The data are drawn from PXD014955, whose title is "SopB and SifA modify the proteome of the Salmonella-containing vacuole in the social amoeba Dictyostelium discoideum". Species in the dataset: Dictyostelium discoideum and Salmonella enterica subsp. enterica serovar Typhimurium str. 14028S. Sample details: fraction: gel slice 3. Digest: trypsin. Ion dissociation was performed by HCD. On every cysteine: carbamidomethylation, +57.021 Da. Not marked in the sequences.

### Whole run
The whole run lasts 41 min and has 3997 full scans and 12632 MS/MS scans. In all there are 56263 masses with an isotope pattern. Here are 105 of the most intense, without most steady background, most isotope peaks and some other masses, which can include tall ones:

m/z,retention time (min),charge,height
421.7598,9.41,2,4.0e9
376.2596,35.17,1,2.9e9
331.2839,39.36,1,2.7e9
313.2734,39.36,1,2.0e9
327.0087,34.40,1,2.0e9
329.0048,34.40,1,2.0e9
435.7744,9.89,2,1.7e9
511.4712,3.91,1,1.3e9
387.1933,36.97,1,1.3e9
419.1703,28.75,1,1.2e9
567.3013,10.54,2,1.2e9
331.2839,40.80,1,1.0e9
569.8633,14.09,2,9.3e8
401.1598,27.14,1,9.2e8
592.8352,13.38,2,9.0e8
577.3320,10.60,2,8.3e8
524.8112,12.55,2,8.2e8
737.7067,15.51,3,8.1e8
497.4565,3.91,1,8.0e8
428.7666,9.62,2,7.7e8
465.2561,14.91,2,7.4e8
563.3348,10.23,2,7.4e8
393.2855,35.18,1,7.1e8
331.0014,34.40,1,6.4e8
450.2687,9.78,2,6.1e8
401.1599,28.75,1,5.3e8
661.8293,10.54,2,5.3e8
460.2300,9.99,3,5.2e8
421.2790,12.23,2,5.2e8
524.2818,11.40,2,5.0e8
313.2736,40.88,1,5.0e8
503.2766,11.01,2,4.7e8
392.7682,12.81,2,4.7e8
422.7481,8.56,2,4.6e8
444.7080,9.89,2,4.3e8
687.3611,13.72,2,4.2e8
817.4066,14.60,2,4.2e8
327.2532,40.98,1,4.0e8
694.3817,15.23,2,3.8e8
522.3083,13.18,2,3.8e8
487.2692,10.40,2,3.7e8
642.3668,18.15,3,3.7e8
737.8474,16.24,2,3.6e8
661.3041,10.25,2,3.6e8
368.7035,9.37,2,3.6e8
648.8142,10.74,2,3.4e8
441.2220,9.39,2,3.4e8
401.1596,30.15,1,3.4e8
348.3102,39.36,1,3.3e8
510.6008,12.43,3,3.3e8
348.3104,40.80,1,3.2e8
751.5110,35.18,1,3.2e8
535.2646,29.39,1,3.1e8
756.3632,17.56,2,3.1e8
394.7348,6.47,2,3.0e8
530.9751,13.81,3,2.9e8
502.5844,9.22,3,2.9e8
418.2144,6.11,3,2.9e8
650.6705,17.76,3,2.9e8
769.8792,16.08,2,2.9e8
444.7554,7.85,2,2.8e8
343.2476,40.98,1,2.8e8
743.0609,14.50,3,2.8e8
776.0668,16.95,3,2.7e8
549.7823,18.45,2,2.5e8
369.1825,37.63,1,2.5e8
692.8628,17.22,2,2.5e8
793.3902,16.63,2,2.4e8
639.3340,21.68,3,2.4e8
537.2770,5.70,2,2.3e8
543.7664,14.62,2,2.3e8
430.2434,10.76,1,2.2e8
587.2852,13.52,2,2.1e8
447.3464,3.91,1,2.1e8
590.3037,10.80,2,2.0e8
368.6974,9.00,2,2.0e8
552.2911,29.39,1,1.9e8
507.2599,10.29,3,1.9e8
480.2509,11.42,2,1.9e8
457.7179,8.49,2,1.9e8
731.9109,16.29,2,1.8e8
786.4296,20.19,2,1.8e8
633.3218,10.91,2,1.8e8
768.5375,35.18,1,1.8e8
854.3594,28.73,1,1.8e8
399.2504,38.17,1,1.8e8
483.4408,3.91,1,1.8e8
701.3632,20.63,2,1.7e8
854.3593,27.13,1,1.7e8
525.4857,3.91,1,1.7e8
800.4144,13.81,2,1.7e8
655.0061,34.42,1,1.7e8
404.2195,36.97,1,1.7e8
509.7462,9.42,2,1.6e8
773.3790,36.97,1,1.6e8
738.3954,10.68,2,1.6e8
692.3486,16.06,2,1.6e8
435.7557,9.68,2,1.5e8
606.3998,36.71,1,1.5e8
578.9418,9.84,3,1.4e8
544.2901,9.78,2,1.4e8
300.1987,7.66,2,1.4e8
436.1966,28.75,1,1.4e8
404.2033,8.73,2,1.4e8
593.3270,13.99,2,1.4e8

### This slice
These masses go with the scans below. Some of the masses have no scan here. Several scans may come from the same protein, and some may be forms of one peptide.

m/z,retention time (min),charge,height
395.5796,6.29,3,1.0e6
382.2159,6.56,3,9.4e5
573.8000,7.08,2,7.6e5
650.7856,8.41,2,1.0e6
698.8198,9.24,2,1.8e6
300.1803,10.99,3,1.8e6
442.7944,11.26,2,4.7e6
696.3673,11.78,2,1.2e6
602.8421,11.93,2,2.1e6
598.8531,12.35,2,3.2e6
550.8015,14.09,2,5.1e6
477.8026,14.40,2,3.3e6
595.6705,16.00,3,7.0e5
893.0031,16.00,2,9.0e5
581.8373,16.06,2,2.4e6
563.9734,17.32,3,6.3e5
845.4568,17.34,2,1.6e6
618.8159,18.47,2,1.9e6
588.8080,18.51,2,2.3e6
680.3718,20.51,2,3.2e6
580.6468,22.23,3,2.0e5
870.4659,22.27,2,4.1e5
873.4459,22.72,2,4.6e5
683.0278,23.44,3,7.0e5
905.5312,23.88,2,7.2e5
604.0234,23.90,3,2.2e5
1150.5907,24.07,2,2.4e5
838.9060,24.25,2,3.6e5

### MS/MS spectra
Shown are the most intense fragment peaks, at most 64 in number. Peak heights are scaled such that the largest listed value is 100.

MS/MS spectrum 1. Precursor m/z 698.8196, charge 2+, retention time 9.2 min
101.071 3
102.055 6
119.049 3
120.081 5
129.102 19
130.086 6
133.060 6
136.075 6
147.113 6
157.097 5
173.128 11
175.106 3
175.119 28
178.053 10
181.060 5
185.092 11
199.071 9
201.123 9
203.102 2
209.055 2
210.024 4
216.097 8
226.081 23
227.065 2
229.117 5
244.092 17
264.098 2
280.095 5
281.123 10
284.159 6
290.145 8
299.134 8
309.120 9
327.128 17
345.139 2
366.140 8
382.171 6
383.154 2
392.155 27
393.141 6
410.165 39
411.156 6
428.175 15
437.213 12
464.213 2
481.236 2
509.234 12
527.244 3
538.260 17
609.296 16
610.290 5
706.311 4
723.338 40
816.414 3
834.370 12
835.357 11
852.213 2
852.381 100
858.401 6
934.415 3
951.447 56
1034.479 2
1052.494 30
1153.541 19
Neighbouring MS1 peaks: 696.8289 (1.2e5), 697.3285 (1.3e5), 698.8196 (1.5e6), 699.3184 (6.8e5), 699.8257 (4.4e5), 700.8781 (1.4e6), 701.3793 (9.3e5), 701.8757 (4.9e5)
Annotated peaks: 175.119 = y(1)+ +R, 290.145 = y(2)+ +D, 437.213 = y(3)+ +F, 538.260 = y(4)+ +T, 609.296 = y(5)+ +A, 723.338 = y(6)+ +N, 852.381 = y(7)+ +E, 951.447 = y(8)+ +V, 1052.494 = y(9)+ +T, 1153.541 = y(10)+ +T, 244.092 = b(2)+ +EN, 345.139 = b(3)+ +T, 706.311 = y(6)-NH3+, 834.370 = y(7)-H2O+, 835.357 = y(7)-NH3+, 934.415 = y(8)-NH3+, 1034.479 = y(9)-H2O+, 226.081 = b(2)-H2O+, 227.065 = b(2)-NH3+, 327.128 = b(3)-H2O+, 428.175 = b(4)-H2O+, 527.244 = b(5)-H2O+, 102.055 = a(1)+, 216.097 = a(2)+, 173.128 = int. TV-CO, 175.106 = int. TT-CO, 185.092 = int. TT-H2O, 201.123 = int. TV, 203.102 = int. TT, 229.117 = int. VE, 120.081 = F immonium
Top candidate: ENTTVENATFDR - 99%

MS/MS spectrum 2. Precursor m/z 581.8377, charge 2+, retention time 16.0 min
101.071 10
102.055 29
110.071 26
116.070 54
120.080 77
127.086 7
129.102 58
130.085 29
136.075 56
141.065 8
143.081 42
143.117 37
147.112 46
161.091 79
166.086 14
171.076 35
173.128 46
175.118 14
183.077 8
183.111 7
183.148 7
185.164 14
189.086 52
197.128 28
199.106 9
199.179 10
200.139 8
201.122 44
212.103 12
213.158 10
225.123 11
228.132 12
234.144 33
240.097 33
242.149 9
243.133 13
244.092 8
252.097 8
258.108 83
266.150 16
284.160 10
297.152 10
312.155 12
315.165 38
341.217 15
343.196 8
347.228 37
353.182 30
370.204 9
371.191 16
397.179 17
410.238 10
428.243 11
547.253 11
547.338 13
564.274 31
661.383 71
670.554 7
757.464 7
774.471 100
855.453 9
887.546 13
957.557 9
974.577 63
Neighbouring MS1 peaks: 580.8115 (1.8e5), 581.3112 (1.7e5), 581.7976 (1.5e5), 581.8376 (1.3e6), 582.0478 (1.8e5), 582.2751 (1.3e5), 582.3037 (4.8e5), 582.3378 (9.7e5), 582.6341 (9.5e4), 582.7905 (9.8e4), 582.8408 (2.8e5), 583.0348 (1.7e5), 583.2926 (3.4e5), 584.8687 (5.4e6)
Annotated peaks: 147.112 = y(1)+ +K, 234.144 = y(2)+ +S, 347.228 = y(3)+ +L, 547.338 = y(5)+ +SI, 661.383 = y(6)+ +N, 774.471 = y(7)+ +I, 887.546 = y(8)+ +L, 974.577 = y(9)+ +S, 189.086 = b(2)+ +ST, 129.102 = y(1)-H2O+, 130.085 = y(1)-NH3+, 957.557 = y(9)-NH3+, 171.076 = b(2)-H2O+, 258.108 = b(3)-H2O+, 371.191 = b(4)-H2O+, 161.091 = a(2)+, 173.128 = int. SL-CO, 183.111 = int. SL-H2O, 200.139 = int. IN-CO, 201.122 = int. SL, 228.132 = int. IN, 297.152 = int. INS-H2O, 315.165 = int. INS, 341.217 = int. LIN
Top candidate: STSLINSILSK - 99%

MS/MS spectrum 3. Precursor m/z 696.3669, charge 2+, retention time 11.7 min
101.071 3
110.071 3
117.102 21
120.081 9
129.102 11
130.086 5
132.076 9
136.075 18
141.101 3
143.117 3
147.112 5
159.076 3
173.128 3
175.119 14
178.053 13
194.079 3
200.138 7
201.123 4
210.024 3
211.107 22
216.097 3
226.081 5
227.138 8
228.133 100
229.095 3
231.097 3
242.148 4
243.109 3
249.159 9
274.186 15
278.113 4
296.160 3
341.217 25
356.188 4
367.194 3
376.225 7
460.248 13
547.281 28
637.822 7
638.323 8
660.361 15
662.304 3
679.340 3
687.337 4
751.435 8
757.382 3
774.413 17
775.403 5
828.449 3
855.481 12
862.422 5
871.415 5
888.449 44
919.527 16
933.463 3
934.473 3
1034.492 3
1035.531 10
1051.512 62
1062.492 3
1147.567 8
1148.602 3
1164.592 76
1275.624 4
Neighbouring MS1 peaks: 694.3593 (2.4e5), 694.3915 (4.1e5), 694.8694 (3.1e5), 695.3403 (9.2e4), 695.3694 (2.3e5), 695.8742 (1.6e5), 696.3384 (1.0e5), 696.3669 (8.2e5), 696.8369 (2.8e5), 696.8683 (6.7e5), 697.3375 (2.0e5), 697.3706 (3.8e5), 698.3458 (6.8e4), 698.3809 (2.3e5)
Annotated peaks: 175.119 = y(1)+ +R, 274.186 = y(2)+ +V, 460.248 = y(4)+ +GE, 547.281 = y(5)+ +S, 660.361 = y(6)+ +L, 774.413 = y(7)+ +N, 888.449 = y(8)+ +N, 1051.512 = y(9)+ +Y, 1164.592 = y(10)+ +L, 228.133 = b(2)+ +VQ, 341.217 = b(3)+ +L, 757.382 = y(7)-NH3+, 871.415 = y(8)-NH3+, 1034.492 = y(9)-NH3+, 1147.567 = y(10)-NH3+, 1275.624 = y(11)-NH3+, 637.822 = y(11)-H2O++, 638.323 = y(11)-NH3++, 211.107 = b(2)-NH3+, 200.138 = a(2)+, 173.128 = int. LS-CO, 201.123 = int. LS, 242.148 = int. QL, 278.113 = int. YN, 101.071 = Q immonium, 136.075 = Y immonium
Top candidate: VQLYNNLSGEVR - 99%

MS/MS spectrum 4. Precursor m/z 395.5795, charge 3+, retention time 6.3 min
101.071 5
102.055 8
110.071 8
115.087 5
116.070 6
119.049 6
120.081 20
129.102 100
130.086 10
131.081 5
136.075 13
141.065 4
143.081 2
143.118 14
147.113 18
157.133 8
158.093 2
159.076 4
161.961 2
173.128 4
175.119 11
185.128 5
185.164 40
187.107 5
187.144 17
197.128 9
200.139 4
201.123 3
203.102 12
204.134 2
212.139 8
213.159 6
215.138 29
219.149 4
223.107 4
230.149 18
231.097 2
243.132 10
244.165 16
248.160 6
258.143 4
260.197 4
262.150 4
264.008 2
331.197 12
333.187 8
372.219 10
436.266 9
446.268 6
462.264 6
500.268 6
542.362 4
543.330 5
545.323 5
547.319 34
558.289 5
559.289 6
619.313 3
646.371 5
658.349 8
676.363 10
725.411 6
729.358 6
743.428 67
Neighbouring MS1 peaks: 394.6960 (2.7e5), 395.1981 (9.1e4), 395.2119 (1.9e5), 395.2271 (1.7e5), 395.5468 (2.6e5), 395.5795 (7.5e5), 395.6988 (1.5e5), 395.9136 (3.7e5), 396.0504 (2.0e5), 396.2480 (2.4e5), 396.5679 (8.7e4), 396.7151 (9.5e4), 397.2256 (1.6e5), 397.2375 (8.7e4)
Annotated peaks: 147.113 = y(1)+ +K, 244.165 = y(2)+ +P, 331.197 = y(3)+ +S, 545.323 = y(5)+ +TI, 646.371 = y(6)+ +T, 743.428 = y(7)+ +P, 372.219 = y(7)++, 436.266 = y(8)++ +K, 543.330 = y(10)++ +IT, 213.159 = b(2)+ +VI, 129.102 = y(1)-H2O+, 130.086 = y(1)-NH3+, 725.411 = y(7)-H2O+, 185.164 = a(2)+, 500.268 = int. PTTIS
Top candidate: VITKPTTISPK - 99%

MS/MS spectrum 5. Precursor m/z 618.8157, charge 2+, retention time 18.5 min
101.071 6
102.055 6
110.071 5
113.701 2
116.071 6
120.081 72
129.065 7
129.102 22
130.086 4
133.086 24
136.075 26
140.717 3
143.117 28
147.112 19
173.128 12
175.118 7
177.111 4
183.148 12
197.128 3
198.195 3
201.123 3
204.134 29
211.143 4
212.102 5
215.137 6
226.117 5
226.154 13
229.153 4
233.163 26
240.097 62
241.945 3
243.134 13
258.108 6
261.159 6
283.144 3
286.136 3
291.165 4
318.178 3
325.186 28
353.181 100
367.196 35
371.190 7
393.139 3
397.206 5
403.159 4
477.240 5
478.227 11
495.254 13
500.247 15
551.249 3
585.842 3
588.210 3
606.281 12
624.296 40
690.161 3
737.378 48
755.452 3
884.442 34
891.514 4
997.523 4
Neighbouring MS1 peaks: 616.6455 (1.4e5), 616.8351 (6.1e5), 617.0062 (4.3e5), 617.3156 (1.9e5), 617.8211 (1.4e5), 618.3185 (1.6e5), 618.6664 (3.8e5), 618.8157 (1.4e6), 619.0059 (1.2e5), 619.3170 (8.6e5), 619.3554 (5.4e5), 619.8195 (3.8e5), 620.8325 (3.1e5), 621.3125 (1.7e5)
Annotated peaks: 147.112 = y(1)+ +K, 204.134 = y(2)+ +G, 367.196 = y(3)+ +Y, 495.254 = y(4)+ +Q, 624.296 = y(5)+ +E, 737.378 = y(6)+ +L, 884.442 = y(7)+ +F, 997.523 = y(8)+ +L, 240.097 = b(2)+ +[-17.0265]-QQ, 353.181 = b(3)+ +L, 500.247 = b(4)+ +F, 129.102 = y(1)-H2O+, 130.086 = y(1)-NH3+, 477.240 = y(4)-H2O+, 478.227 = y(4)-NH3+, 606.281 = y(5)-H2O+, 212.102 = a(2)+, 325.186 = a(3)+, 215.137 = int. LE-CO, 233.163 = int. LF-CO, 243.134 = int. LE, 258.108 = int. EQ, 261.159 = int. LF, 371.190 = int. LEQ, 101.071 = Q immonium, 102.055 = E immonium, 120.081 = F immonium, 136.075 = Y immonium
Top candidate: [-17.0265]-QQLFLEQYGK - 99%

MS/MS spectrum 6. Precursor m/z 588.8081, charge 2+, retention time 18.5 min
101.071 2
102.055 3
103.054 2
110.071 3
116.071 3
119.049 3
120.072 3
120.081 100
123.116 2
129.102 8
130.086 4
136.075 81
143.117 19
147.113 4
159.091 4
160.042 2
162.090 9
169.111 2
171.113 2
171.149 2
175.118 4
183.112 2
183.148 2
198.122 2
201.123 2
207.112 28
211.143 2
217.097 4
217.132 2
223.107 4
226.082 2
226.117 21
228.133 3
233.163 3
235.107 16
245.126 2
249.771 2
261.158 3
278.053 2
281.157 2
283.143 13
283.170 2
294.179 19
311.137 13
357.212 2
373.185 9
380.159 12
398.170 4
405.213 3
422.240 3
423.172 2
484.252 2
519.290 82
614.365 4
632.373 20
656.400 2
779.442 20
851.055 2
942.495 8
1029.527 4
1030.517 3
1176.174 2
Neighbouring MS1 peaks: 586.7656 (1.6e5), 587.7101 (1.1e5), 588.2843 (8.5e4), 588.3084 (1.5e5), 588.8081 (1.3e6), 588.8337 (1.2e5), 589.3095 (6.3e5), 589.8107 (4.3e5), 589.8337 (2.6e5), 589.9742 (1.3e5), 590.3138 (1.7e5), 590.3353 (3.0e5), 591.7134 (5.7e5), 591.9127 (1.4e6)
Annotated peaks: 147.113 = y(1)+ +K, 294.179 = y(2)+ +F, 422.240 = y(3)+ +Q, 519.290 = y(4)+ +P, 632.373 = y(5)+ +L, 779.442 = y(6)+ +F, 942.495 = y(7)+ +Y, 1029.527 = y(8)+ +S, 235.107 = b(2)+ +FS, 398.170 = b(3)+ +Y, 129.102 = y(1)-H2O+, 130.086 = y(1)-NH3+, 405.213 = y(3)-NH3+, 217.097 = b(2)-H2O+, 380.159 = b(3)-H2O+, 207.112 = a(2)+, 183.148 = int. LP-CO, 198.122 = int. PQ-CO, 211.143 = int. LP, 226.117 = int. PQ, 233.163 = int. FL-CO, 261.158 = int. FL, 283.143 = int. YF-CO, 311.137 = int. YF, 373.185 = int. PQF, 101.071 = Q immonium, 120.081 = F immonium, 136.075 = Y immonium
Top candidate: FSYFLPQFK - 99%

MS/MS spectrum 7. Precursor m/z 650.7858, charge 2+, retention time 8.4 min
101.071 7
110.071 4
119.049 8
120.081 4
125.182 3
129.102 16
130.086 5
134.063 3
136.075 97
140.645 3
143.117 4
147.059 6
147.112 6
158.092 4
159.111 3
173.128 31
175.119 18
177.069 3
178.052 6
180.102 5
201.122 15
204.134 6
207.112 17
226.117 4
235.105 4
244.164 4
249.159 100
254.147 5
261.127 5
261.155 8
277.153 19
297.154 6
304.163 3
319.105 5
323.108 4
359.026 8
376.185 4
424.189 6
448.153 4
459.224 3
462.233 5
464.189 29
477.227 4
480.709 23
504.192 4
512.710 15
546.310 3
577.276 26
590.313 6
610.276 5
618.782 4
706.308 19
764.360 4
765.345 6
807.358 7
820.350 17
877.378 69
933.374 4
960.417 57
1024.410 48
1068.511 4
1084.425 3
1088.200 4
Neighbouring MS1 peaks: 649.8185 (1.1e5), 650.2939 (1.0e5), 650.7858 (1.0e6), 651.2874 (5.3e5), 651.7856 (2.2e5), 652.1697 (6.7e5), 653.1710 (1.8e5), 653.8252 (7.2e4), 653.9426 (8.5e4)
Annotated peaks: 175.119 = y(1)+ +R, 304.163 = y(2)+ +E, 464.189 = y(3)+ +C, 577.276 = y(4)+ +I, 706.308 = y(5)+ +E, 820.350 = y(6)+ +N, 877.378 = y(7)+ +G, 1024.410 = y(8)+ +M[+15.9949], 512.710 = y(8)++, 277.153 = b(2)+ +YI, 424.189 = b(3)+ +M[+15.9949], 158.092 = y(1)-NH3+, 960.417 = y(8)-CH4SO+, 480.709 = y(8)-CH4SO++, 504.192 = y(8)-NH3++, 249.159 = a(2)+, 618.782 = prec-CH4SO++, 261.127 = int. IM[+15.9949], 319.105 = int. M[+15.9949]GN, 136.075 = Y immonium
Top candidate: YIM[+15.9949]GNEICER - 99%

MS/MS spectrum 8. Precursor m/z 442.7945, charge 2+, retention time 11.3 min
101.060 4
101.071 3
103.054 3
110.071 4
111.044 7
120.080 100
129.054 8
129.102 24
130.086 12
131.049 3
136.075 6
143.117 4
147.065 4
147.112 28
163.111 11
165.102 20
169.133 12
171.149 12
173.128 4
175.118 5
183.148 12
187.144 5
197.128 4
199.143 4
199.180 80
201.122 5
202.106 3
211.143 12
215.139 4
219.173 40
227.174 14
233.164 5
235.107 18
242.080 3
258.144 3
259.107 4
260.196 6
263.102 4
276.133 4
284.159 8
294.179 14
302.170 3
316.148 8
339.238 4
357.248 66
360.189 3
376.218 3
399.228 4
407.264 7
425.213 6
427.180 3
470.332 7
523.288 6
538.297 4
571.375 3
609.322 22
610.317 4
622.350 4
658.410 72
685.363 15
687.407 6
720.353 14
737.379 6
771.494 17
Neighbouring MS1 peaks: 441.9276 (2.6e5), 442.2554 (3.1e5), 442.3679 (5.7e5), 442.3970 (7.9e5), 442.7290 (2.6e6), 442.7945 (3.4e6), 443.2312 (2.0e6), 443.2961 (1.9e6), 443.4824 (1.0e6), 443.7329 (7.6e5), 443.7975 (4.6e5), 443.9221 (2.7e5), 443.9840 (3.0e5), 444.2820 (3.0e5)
Annotated peaks: 147.112 = y(1)+ +K, 260.196 = y(2)+ +I, 357.248 = y(3)+ +P, 470.332 = y(4)+ +L, 571.375 = y(5)+ +T, 658.410 = y(6)+ +S, 771.494 = y(7)+ +I, 227.174 = b(2)+ +II, 129.102 = y(1)-H2O+, 130.086 = y(1)-NH3+, 339.238 = y(3)-H2O+, 199.180 = a(2)+, 284.159 = int. IST-H2O, 302.170 = int. IST
Top candidate: IISTLPIK - 98%

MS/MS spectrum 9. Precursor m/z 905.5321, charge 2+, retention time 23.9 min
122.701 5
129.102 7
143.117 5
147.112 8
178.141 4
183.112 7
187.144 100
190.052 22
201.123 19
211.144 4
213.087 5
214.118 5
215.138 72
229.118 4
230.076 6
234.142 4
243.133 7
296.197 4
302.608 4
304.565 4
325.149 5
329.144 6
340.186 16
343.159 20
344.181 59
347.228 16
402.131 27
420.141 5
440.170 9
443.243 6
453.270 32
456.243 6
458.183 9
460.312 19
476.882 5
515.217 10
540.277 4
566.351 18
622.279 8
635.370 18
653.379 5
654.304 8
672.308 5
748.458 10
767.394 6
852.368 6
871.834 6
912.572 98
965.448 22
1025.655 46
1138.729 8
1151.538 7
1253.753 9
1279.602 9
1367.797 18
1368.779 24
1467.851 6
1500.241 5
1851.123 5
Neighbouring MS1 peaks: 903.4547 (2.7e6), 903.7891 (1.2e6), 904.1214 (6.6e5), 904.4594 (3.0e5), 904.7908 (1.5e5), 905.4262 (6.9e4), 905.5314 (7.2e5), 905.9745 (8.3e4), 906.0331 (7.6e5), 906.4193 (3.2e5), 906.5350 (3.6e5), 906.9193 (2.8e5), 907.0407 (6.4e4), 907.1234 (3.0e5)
Annotated peaks: 147.112 = y(1)+ +K, 347.228 = y(3)+ +SI, 460.312 = y(4)+ +I, 912.572 = y(8)+, 1025.655 = y(9)+ +I, 1138.729 = y(10)+ +I, 1253.753 = y(11)+ +D, 1367.797 = y(12)+ +N, 215.138 = b(2)+ +TI, 344.181 = b(3)+ +E, 443.243 = b(4)+ +V, 672.308 = b(6)+ +ND, 129.102 = y(1)-H2O+, 654.304 = b(6)-H2O+, 767.394 = b(7)-H2O+, 187.144 = a(2)+, 183.112 = int. IS-H2O, 201.123 = int. IS, 211.144 = int. IP, 214.118 = int. VN, 229.118 = int. EV, 230.076 = int. ND, 243.133 = int. IE, 325.149 = int. EVN-H2O, 329.144 = int. VND, 340.186 = int. PLE, 343.159 = int. EVN, 453.270 = int. IPLE, 456.243 = int. IEVN, 458.183 = int. EVND, 566.351 = int. PLEII, 653.379 = int. PLEIIS
Top candidate: TIEVNDIIPLEIISIK - 99%

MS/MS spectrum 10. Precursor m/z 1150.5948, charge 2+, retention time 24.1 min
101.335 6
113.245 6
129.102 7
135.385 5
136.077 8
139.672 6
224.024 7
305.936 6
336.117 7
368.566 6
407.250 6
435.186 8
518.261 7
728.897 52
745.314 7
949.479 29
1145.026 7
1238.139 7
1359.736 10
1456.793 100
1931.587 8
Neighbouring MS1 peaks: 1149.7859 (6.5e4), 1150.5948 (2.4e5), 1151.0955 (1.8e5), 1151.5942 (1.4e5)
Annotated peaks: 949.479 = y(8)+, 1359.736 = y(12)+, 1456.793 = y(13)+ +P, 728.897 = y(13)++, 336.117 = b(3)+ +YDG, 435.186 = b(4)+ +V, 136.077 = Y immonium
Top candidate: YDGVVFYPPSLLPGYCAIIR - 90%

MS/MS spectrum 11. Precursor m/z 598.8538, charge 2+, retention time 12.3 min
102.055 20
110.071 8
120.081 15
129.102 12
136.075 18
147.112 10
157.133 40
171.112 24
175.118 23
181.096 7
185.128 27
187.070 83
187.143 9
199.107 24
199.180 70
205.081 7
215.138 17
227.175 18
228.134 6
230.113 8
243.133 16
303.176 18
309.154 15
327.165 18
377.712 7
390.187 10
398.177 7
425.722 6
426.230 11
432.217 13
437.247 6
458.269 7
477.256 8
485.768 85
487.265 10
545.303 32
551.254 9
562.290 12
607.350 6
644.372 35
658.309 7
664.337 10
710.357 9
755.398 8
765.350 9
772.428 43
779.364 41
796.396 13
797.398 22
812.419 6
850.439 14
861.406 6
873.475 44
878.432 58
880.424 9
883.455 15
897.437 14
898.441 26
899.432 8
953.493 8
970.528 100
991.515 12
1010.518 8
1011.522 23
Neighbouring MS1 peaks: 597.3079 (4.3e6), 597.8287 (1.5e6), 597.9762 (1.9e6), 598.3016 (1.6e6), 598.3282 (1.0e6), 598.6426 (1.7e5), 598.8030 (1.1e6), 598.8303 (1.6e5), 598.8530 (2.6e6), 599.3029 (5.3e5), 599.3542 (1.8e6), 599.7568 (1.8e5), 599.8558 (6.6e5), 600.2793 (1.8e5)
Annotated peaks: 175.118 = y(1)+ +R, 303.176 = y(2)+ +Q, 432.217 = y(3)+ +E, 545.303 = y(4)+ +L, 644.372 = y(5)+ +V, 772.428 = y(6)+ +Q, 873.475 = y(7)+ +T, 970.528 = y(8)+ +P, 485.768 = y(8)++, 227.175 = b(2)+ +II, 755.398 = y(6)-NH3+, 377.712 = y(6)-H2O++, 953.493 = y(8)-NH3+, 477.256 = y(8)-NH3++, 199.180 = a(2)+, 171.112 = int. PT-CO, 181.096 = int. PT-H2O, 199.107 = int. PT, 215.138 = int. LE-CO, 228.134 = int. QV, 230.113 = int. TQ, 243.133 = int. LE, 309.154 = int. PTQ-H2O, 327.165 = int. PTQ, 426.230 = int. PTQV, 102.055 = E immonium
Top candidate: IIPTQVLEQR - 99%

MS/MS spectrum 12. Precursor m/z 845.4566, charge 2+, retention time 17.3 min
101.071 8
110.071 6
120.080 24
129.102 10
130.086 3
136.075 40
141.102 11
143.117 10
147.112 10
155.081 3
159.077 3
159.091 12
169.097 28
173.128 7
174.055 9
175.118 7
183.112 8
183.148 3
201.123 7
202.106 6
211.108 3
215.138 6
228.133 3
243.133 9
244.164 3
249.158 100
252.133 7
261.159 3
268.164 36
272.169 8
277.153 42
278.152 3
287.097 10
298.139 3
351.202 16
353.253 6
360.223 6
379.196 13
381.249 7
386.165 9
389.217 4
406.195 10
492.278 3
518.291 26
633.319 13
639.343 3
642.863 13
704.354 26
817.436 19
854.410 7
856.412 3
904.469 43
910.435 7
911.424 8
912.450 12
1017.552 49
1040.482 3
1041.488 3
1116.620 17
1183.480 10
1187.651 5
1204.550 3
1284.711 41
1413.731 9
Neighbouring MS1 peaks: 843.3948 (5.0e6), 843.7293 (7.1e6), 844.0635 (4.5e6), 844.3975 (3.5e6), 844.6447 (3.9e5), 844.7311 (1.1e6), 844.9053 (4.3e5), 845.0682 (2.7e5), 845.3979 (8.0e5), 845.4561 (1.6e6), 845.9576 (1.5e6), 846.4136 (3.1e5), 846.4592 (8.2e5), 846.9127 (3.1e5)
Annotated peaks: 147.112 = y(1)+ +K, 360.223 = y(3)+ +NV, 518.291 = y(5)+ +GT, 633.319 = y(6)+ +D, 704.354 = y(7)+ +A, 817.436 = y(8)+ +L, 904.469 = y(9)+ +S, 1017.552 = y(10)+ +L, 1116.620 = y(11)+ +V, 1187.651 = y(12)+ +A, 1284.711 = y(13)+ +P, 642.863 = y(13)++, 277.153 = b(2)+ +YI, 406.195 = b(3)+ +E, 129.102 = y(1)-H2O+, 130.086 = y(1)-NH3+, 249.158 = a(2)+, 141.102 = int. PA-CO, 159.077 = int. GT, 169.097 = int. PA, 173.128 = int. LS-CO, 183.112 = int. LS-H2O, 201.123 = int. LS, 215.138 = int. IE-CO, 243.133 = int. IE, 268.164 = int. PAV, 298.139 = int. EPA, 381.249 = int. PAVL, 136.075 = Y immonium
Top candidate: YIEPAVLSLADGTNVK - 99%

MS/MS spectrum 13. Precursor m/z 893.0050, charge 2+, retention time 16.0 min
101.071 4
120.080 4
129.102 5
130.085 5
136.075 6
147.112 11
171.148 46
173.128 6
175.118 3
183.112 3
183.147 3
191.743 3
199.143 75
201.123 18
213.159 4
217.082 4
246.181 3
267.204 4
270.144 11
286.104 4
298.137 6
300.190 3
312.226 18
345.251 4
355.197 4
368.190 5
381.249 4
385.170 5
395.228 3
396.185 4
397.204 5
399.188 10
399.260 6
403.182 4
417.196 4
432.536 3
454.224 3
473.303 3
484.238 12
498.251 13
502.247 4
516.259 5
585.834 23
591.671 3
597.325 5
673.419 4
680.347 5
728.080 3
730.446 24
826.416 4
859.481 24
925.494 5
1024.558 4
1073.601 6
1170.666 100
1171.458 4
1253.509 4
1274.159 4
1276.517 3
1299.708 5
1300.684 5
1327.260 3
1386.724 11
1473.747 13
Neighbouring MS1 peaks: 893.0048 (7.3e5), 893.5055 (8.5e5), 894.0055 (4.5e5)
Annotated peaks: 147.112 = y(1)+ +K, 246.181 = y(2)+ +V, 345.251 = y(3)+ +V, 473.303 = y(4)+ +Q, 673.419 = y(6)+ +SL, 730.446 = y(7)+ +G, 859.481 = y(8)+ +E, 1073.601 = y(10)+ +TI, 1170.666 = y(11)+ +P, 585.834 = y(11)++, 1299.708 = y(12)+ +E, 1386.724 = y(13)+ +S, 1473.747 = y(14)+ +S, 199.143 = b(2)+ +VV, 312.226 = b(3)+ +I, 399.260 = b(4)+ +S, 129.102 = y(1)-H2O+, 130.085 = y(1)-NH3+, 381.249 = b(4)-H2O+, 597.325 = b(6)-H2O+, 171.148 = a(2)+, 173.128 = int. IS-CO, 183.112 = int. IS-H2O, 201.123 = int. IS, 213.159 = int. VI, 217.082 = int. SE, 300.190 = int. VIS, 417.196 = int. ISSE, 498.251 = int. PTIEG, 101.071 = Q immonium
Top candidate: VVISSEPTIEGSLQVVK - 99%

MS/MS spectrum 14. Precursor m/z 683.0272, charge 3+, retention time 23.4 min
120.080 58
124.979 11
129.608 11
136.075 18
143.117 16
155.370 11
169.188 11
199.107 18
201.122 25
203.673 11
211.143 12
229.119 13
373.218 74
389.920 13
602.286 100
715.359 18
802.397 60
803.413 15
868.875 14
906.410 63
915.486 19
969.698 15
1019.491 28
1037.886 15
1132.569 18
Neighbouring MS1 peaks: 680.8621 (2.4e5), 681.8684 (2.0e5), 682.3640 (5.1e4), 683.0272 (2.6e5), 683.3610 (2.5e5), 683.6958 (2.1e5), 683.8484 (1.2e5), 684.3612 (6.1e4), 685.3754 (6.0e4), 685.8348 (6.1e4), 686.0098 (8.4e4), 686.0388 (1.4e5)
Annotated peaks: 373.218 = y(3)+ +PTR, 602.286 = y(6)+ +GGD, 715.359 = y(7)+ +I, 802.397 = y(8)+ +S, 915.486 = y(9)+ +I, 906.410 = b(8)+, 1019.491 = b(9)+ +L, 1132.569 = b(10)+ +L, 199.107 = int. PT, 201.122 = int. IS, 120.080 = F immonium
Top candidate: FSDKDLEALLISIGGDPTR - 90%

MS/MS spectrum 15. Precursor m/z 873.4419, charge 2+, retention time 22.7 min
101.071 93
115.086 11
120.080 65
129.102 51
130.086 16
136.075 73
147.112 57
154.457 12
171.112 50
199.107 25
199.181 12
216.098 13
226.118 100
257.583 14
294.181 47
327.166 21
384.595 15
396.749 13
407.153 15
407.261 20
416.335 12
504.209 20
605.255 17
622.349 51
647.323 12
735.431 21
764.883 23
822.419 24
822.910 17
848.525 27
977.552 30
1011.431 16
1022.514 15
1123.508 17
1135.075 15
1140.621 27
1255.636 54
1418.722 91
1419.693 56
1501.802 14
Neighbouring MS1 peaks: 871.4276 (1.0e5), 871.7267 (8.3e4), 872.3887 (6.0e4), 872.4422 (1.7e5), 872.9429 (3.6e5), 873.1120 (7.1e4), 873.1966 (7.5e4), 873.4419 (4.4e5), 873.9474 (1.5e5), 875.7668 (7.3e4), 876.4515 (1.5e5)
Annotated peaks: 147.112 = y(1)+ +K, 294.181 = y(2)+ +F, 407.261 = y(3)+ +L, 622.349 = y(5)+ +SQ, 735.431 = y(6)+ +L, 848.525 = y(7)+ +L, 977.552 = y(8)+ +E, 1140.621 = y(9)+ +Y, 1255.636 = y(10)+ +D, 1418.722 = y(11)+ +Y, 822.419 = y(13)++ +PQ, 199.107 = b(2)+ +TP, 327.166 = b(3)+ +Q, 605.255 = b(5)+ +YD, 1123.508 = b(9)+, 129.102 = y(1)-H2O+, 130.086 = y(1)-NH3+, 764.883 = y(12)-H2O++, 171.112 = a(2)+, 216.098 = int. SQ, 226.118 = int. PQ, 407.153 = int. QYD, 504.209 = int. PQYD, 101.071 = Q immonium, 120.080 = F immonium, 136.075 = Y immonium
Top candidate: TPQYDYELLSQLFK selected as M+1 - 99%

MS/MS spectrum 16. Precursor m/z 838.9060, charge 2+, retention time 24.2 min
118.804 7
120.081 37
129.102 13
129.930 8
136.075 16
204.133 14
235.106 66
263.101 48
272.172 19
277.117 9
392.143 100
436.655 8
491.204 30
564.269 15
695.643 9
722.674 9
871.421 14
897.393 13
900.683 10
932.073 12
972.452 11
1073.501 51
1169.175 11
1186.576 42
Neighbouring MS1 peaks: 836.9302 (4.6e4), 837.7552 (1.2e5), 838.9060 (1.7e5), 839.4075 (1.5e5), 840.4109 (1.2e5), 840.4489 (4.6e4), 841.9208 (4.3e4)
Annotated peaks: 204.133 = y(2)+ +GK, 871.421 = y(7)+, 972.452 = y(8)+ +T, 1073.501 = y(9)+ +T, 1186.576 = y(10)+ +I, 263.101 = b(2)+ +DF, 392.143 = b(3)+ +E, 491.204 = b(4)+ +V, 129.102 = y(1)-H2O+, 235.106 = a(2)+, 277.117 = int. FE, 120.081 = F immonium, 136.075 = Y immonium
Top candidate: DFEVITTFEDYIGK - 99%

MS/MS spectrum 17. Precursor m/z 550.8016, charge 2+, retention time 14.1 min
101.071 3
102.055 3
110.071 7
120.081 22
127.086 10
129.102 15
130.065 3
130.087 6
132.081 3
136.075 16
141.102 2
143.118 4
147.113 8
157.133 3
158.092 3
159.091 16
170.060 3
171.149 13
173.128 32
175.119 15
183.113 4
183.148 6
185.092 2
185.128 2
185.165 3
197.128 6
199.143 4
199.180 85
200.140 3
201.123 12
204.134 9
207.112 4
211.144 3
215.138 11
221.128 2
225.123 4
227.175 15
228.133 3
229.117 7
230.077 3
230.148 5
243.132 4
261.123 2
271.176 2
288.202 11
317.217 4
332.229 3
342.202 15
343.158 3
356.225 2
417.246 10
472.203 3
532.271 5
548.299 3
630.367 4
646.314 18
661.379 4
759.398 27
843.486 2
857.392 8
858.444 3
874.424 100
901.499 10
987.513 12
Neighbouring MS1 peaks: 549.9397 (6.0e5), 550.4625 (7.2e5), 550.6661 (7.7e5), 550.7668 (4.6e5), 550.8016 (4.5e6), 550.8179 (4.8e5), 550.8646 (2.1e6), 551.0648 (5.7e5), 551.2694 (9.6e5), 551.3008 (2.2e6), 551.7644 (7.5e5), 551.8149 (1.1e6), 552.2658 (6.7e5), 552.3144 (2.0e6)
Annotated peaks: 175.119 = y(1)+ +R, 288.202 = y(2)+ +L, 417.246 = y(3)+ +E, 532.271 = y(4)+ +D, 646.314 = y(5)+ +N, 759.398 = y(6)+ +L, 874.424 = y(7)+ +D, 987.513 = y(8)+ +I, 227.175 = b(2)+ +LI, 342.202 = b(3)+ +D, 158.092 = y(1)-NH3+, 271.176 = y(2)-NH3+, 857.392 = y(7)-NH3+, 199.180 = a(2)+, 200.140 = int. LN-CO, 201.123 = int. ID-CO, 215.138 = int. EL-CO, 225.123 = int. EL-H2O, 228.133 = int. LN, 229.117 = int. ID, 230.077 = int. ND, 243.132 = int. EL, 343.158 = int. DLN, 472.203 = int. LNDE, 102.055 = E immonium
Top candidate: LIDLNDELR - 99%

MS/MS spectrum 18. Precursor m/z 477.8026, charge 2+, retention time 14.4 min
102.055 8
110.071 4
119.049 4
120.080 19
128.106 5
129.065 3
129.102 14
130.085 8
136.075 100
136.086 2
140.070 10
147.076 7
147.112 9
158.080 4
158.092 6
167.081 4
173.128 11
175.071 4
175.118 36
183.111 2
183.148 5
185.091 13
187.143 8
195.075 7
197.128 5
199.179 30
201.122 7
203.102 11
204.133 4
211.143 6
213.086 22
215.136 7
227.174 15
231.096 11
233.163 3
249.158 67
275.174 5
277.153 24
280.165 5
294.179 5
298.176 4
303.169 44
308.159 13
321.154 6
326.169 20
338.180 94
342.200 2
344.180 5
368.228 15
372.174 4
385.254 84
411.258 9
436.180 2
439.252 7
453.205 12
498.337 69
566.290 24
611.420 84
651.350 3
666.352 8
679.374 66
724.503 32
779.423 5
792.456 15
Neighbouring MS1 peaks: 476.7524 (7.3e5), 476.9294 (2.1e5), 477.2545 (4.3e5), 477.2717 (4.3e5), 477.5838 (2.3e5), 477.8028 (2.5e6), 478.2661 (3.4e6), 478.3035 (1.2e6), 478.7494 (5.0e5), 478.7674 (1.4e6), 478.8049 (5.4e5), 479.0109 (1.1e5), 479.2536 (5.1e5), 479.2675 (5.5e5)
Annotated peaks: 175.118 = y(1)+ +R, 385.254 = y(3)+ +PL, 498.337 = y(4)+ +I, 611.420 = y(5)+ +I, 724.503 = y(6)+ +I, 231.096 = b(2)+ +ET, 344.180 = b(3)+ +I, 158.092 = y(1)-NH3+, 368.228 = y(3)-NH3+, 213.086 = b(2)-H2O+, 326.169 = b(3)-H2O+, 439.252 = b(4)-H2O+, 102.055 = a(1)+, 203.102 = a(2)+
Top candidate: ETIIIPLR - 99%

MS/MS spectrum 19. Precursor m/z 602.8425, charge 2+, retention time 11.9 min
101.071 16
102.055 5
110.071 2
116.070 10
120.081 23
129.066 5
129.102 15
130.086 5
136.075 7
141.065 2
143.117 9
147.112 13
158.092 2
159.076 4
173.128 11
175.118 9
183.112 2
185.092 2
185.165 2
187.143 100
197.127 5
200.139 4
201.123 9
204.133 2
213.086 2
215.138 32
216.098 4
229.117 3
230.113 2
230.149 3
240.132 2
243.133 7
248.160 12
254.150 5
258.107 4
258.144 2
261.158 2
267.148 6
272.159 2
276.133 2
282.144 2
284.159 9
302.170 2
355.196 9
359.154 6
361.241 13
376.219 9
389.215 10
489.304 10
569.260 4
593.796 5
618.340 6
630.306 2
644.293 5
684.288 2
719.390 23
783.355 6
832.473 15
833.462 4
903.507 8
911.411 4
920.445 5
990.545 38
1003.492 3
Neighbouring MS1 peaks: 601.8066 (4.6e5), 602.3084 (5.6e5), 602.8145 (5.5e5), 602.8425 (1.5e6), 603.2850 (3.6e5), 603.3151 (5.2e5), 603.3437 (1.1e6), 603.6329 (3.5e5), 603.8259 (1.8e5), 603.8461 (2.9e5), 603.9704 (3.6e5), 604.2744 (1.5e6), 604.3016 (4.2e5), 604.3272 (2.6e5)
Annotated peaks: 147.112 = y(1)+ +K, 248.160 = y(2)+ +T, 361.241 = y(3)+ +I, 489.304 = y(4)+ +Q, 618.340 = y(5)+ +E, 719.390 = y(6)+ +T, 832.473 = y(7)+ +I, 903.507 = y(8)+ +A, 990.545 = y(9)+ +S, 215.138 = b(2)+ +TL, 302.170 = b(3)+ +S, 129.102 = y(1)-H2O+, 130.086 = y(1)-NH3+, 230.149 = y(2)-H2O+, 197.127 = b(2)-H2O+, 284.159 = b(3)-H2O+, 355.196 = b(4)-H2O+, 187.143 = a(2)+, 141.065 = int. SA-H2O, 159.076 = int. SA, 173.128 = int. LS-CO, 183.112 = int. LS-H2O, 201.123 = int. LS, 230.113 = int. EQ-CO, 254.150 = int. LSA-H2O, 258.107 = int. EQ, 272.159 = int. LSA, 359.154 = int. TEQ, 101.071 = Q immonium, 102.055 = E immonium
Top candidate: TLSAITEQITK - 99%

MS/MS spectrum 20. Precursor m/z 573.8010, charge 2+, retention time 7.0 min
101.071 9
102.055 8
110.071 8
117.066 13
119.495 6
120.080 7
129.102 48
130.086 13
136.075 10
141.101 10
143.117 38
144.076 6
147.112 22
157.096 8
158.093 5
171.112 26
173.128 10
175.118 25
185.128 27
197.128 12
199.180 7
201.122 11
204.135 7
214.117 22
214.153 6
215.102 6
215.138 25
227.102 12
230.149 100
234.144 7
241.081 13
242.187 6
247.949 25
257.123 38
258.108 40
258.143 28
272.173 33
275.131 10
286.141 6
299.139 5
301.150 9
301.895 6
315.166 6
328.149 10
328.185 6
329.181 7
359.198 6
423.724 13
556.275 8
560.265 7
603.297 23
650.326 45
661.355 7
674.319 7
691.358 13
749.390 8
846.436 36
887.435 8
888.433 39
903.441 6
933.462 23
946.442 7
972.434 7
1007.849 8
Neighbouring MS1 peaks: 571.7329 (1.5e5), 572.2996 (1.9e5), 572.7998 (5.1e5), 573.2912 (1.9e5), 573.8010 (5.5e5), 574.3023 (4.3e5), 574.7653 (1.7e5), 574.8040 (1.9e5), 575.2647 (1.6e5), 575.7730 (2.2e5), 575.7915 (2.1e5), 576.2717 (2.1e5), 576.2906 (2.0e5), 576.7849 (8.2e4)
Annotated peaks: 175.118 = y(1)+ +R, 272.173 = y(2)+ +P, 359.198 = y(3)+ +S, 650.326 = y(5)+ +YQ, 749.390 = y(6)+ +V, 846.436 = y(7)+ +P, 423.724 = y(7)++, 933.462 = y(8)+ +S, 214.117 = b(2)+ +VN, 301.150 = b(3)+ +S, 158.093 = y(1)-NH3+, 101.071 = Q immonium, 136.075 = Y immonium
Top candidate: VNSPVYQSPR - 85% or something else - 15%

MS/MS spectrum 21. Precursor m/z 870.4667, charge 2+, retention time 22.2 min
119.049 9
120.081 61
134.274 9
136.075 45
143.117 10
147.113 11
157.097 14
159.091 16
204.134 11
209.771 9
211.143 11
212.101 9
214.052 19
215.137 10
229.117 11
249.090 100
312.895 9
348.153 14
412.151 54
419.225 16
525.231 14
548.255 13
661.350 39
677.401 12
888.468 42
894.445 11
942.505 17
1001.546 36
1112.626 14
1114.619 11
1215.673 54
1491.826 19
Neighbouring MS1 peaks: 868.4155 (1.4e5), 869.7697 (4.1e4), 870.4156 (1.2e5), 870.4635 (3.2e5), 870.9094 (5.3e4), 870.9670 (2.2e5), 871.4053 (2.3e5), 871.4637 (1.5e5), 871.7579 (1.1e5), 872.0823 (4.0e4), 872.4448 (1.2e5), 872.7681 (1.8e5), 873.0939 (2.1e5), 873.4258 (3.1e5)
Annotated peaks: 147.113 = y(1)+ +K, 204.134 = y(2)+ +G, 419.225 = y(4)+ +NT, 548.255 = y(5)+ +E, 661.350 = y(6)+ +L, 888.468 = y(8)+ +NI, 1001.546 = y(9)+ +I, 1114.619 = y(10)+ +I, 1215.673 = y(11)+ +T, 1491.826 = y(13)+ +YL, 249.090 = b(2)+ +TM[+15.9949], 412.151 = b(3)+ +Y, 525.231 = b(4)+ +L, 348.153 = b(3)-CH4SO+, 215.137 = int. LT, 136.075 = Y immonium
Top candidate: TM[+15.9949]YLTIINILENTGK - 99%

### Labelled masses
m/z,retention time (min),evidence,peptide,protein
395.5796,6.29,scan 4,VITKPTTISPK,HAT repeat-containing protein (Q54GG4)
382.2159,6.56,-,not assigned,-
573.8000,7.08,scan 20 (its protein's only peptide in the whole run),VNSPVYQSPR,Ankyrin repeat-containing protein (Q54KE5) (rests on one peptide)
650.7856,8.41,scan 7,YIM[+15.9949]GNEICER,Uncharacterized protein (Q559I6)
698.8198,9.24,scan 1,ENTTVENATFDR,cmfB
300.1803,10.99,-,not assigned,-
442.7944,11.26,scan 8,IISTLPIK,HAT repeat-containing protein (Q54GG4)
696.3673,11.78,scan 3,VQLYNNLSGEVR,HAT repeat-containing protein (Q54GG4)
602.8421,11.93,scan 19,TLSAITEQITK,cmfB
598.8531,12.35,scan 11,IIPTQVLEQR,HAT repeat-containing protein (Q54GG4)
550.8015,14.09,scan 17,LIDLNDELR,HAT repeat-containing protein (Q54GG4)
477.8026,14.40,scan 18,ETIIIPLR,Threonine ammonia-lyase (Q86AP7)
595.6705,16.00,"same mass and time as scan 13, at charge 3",VVISSEPTIEGSLQVVK,HAT repeat-containing protein (Q54GG4)
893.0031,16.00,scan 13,VVISSEPTIEGSLQVVK,HAT repeat-containing protein (Q54GG4)
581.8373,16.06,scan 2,STSLINSILSK,HAT repeat-containing protein (Q54GG4)
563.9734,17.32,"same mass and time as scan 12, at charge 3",YIEPAVLSLADGTNVK,Threonine ammonia-lyase (Q86AP7)
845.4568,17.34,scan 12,YIEPAVLSLADGTNVK,Threonine ammonia-lyase (Q86AP7)
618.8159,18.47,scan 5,[-17.0265]-QQLFLEQYGK,Threonine ammonia-lyase (Q86AP7)
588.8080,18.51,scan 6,FSYFLPQFK,Threonine ammonia-lyase (Q86AP7)
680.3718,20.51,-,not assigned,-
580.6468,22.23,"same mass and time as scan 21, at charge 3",TM[+15.9949]YLTIINILENTGK,HAT repeat-containing protein (Q54GG4)
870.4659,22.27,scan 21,TM[+15.9949]YLTIINILENTGK,HAT repeat-containing protein (Q54GG4)
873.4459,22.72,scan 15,TPQYDYELLSQLFK selected as M+1,Threonine ammonia-lyase (Q86AP7)
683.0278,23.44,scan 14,FSDKDLEALLISIGGDPTR,Threonine ammonia-lyase (Q86AP7)
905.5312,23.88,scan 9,TIEVNDIIPLEIISIK,HAT repeat-containing protein (Q54GG4)
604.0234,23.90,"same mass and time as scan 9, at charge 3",TIEVNDIIPLEIISIK,HAT repeat-containing protein (Q54GG4)
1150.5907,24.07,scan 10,YDGVVFYPPSLLPGYCAIIR,cmfB
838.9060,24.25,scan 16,DFEVITTFEDYIGK,HAT repeat-containing protein (Q54GG4)

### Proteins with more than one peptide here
- Scans 1, 10 and 19: 3 peptides of Conditioned medium factor receptor 1 (cmfB, Q9U641). These scans cover residues 9-19, 207-218 and 282-301 of its 510 residues.
- Scans 2, 3, 4, 8, 9, 11, 13, 16, 17 and 21: 10 peptides of HAT repeat-containing protein (DDB_G0290181, Q54GG4). These scans cover residues 21-31, 75-88, 243-263, 373-389, 403-418, 516-523, 574-584, 683-692 and 726-740 of its 909 residues.
- Scans 5, 6, 12, 14, 15 and 18: 6 peptides of Threonine ammonia-lyase (DDB_G0277245, Q86AP7). These scans cover residues 130-143, 299-306, 389-407, 441-449, 936-951 and 1153-1162 of its 1173 residues.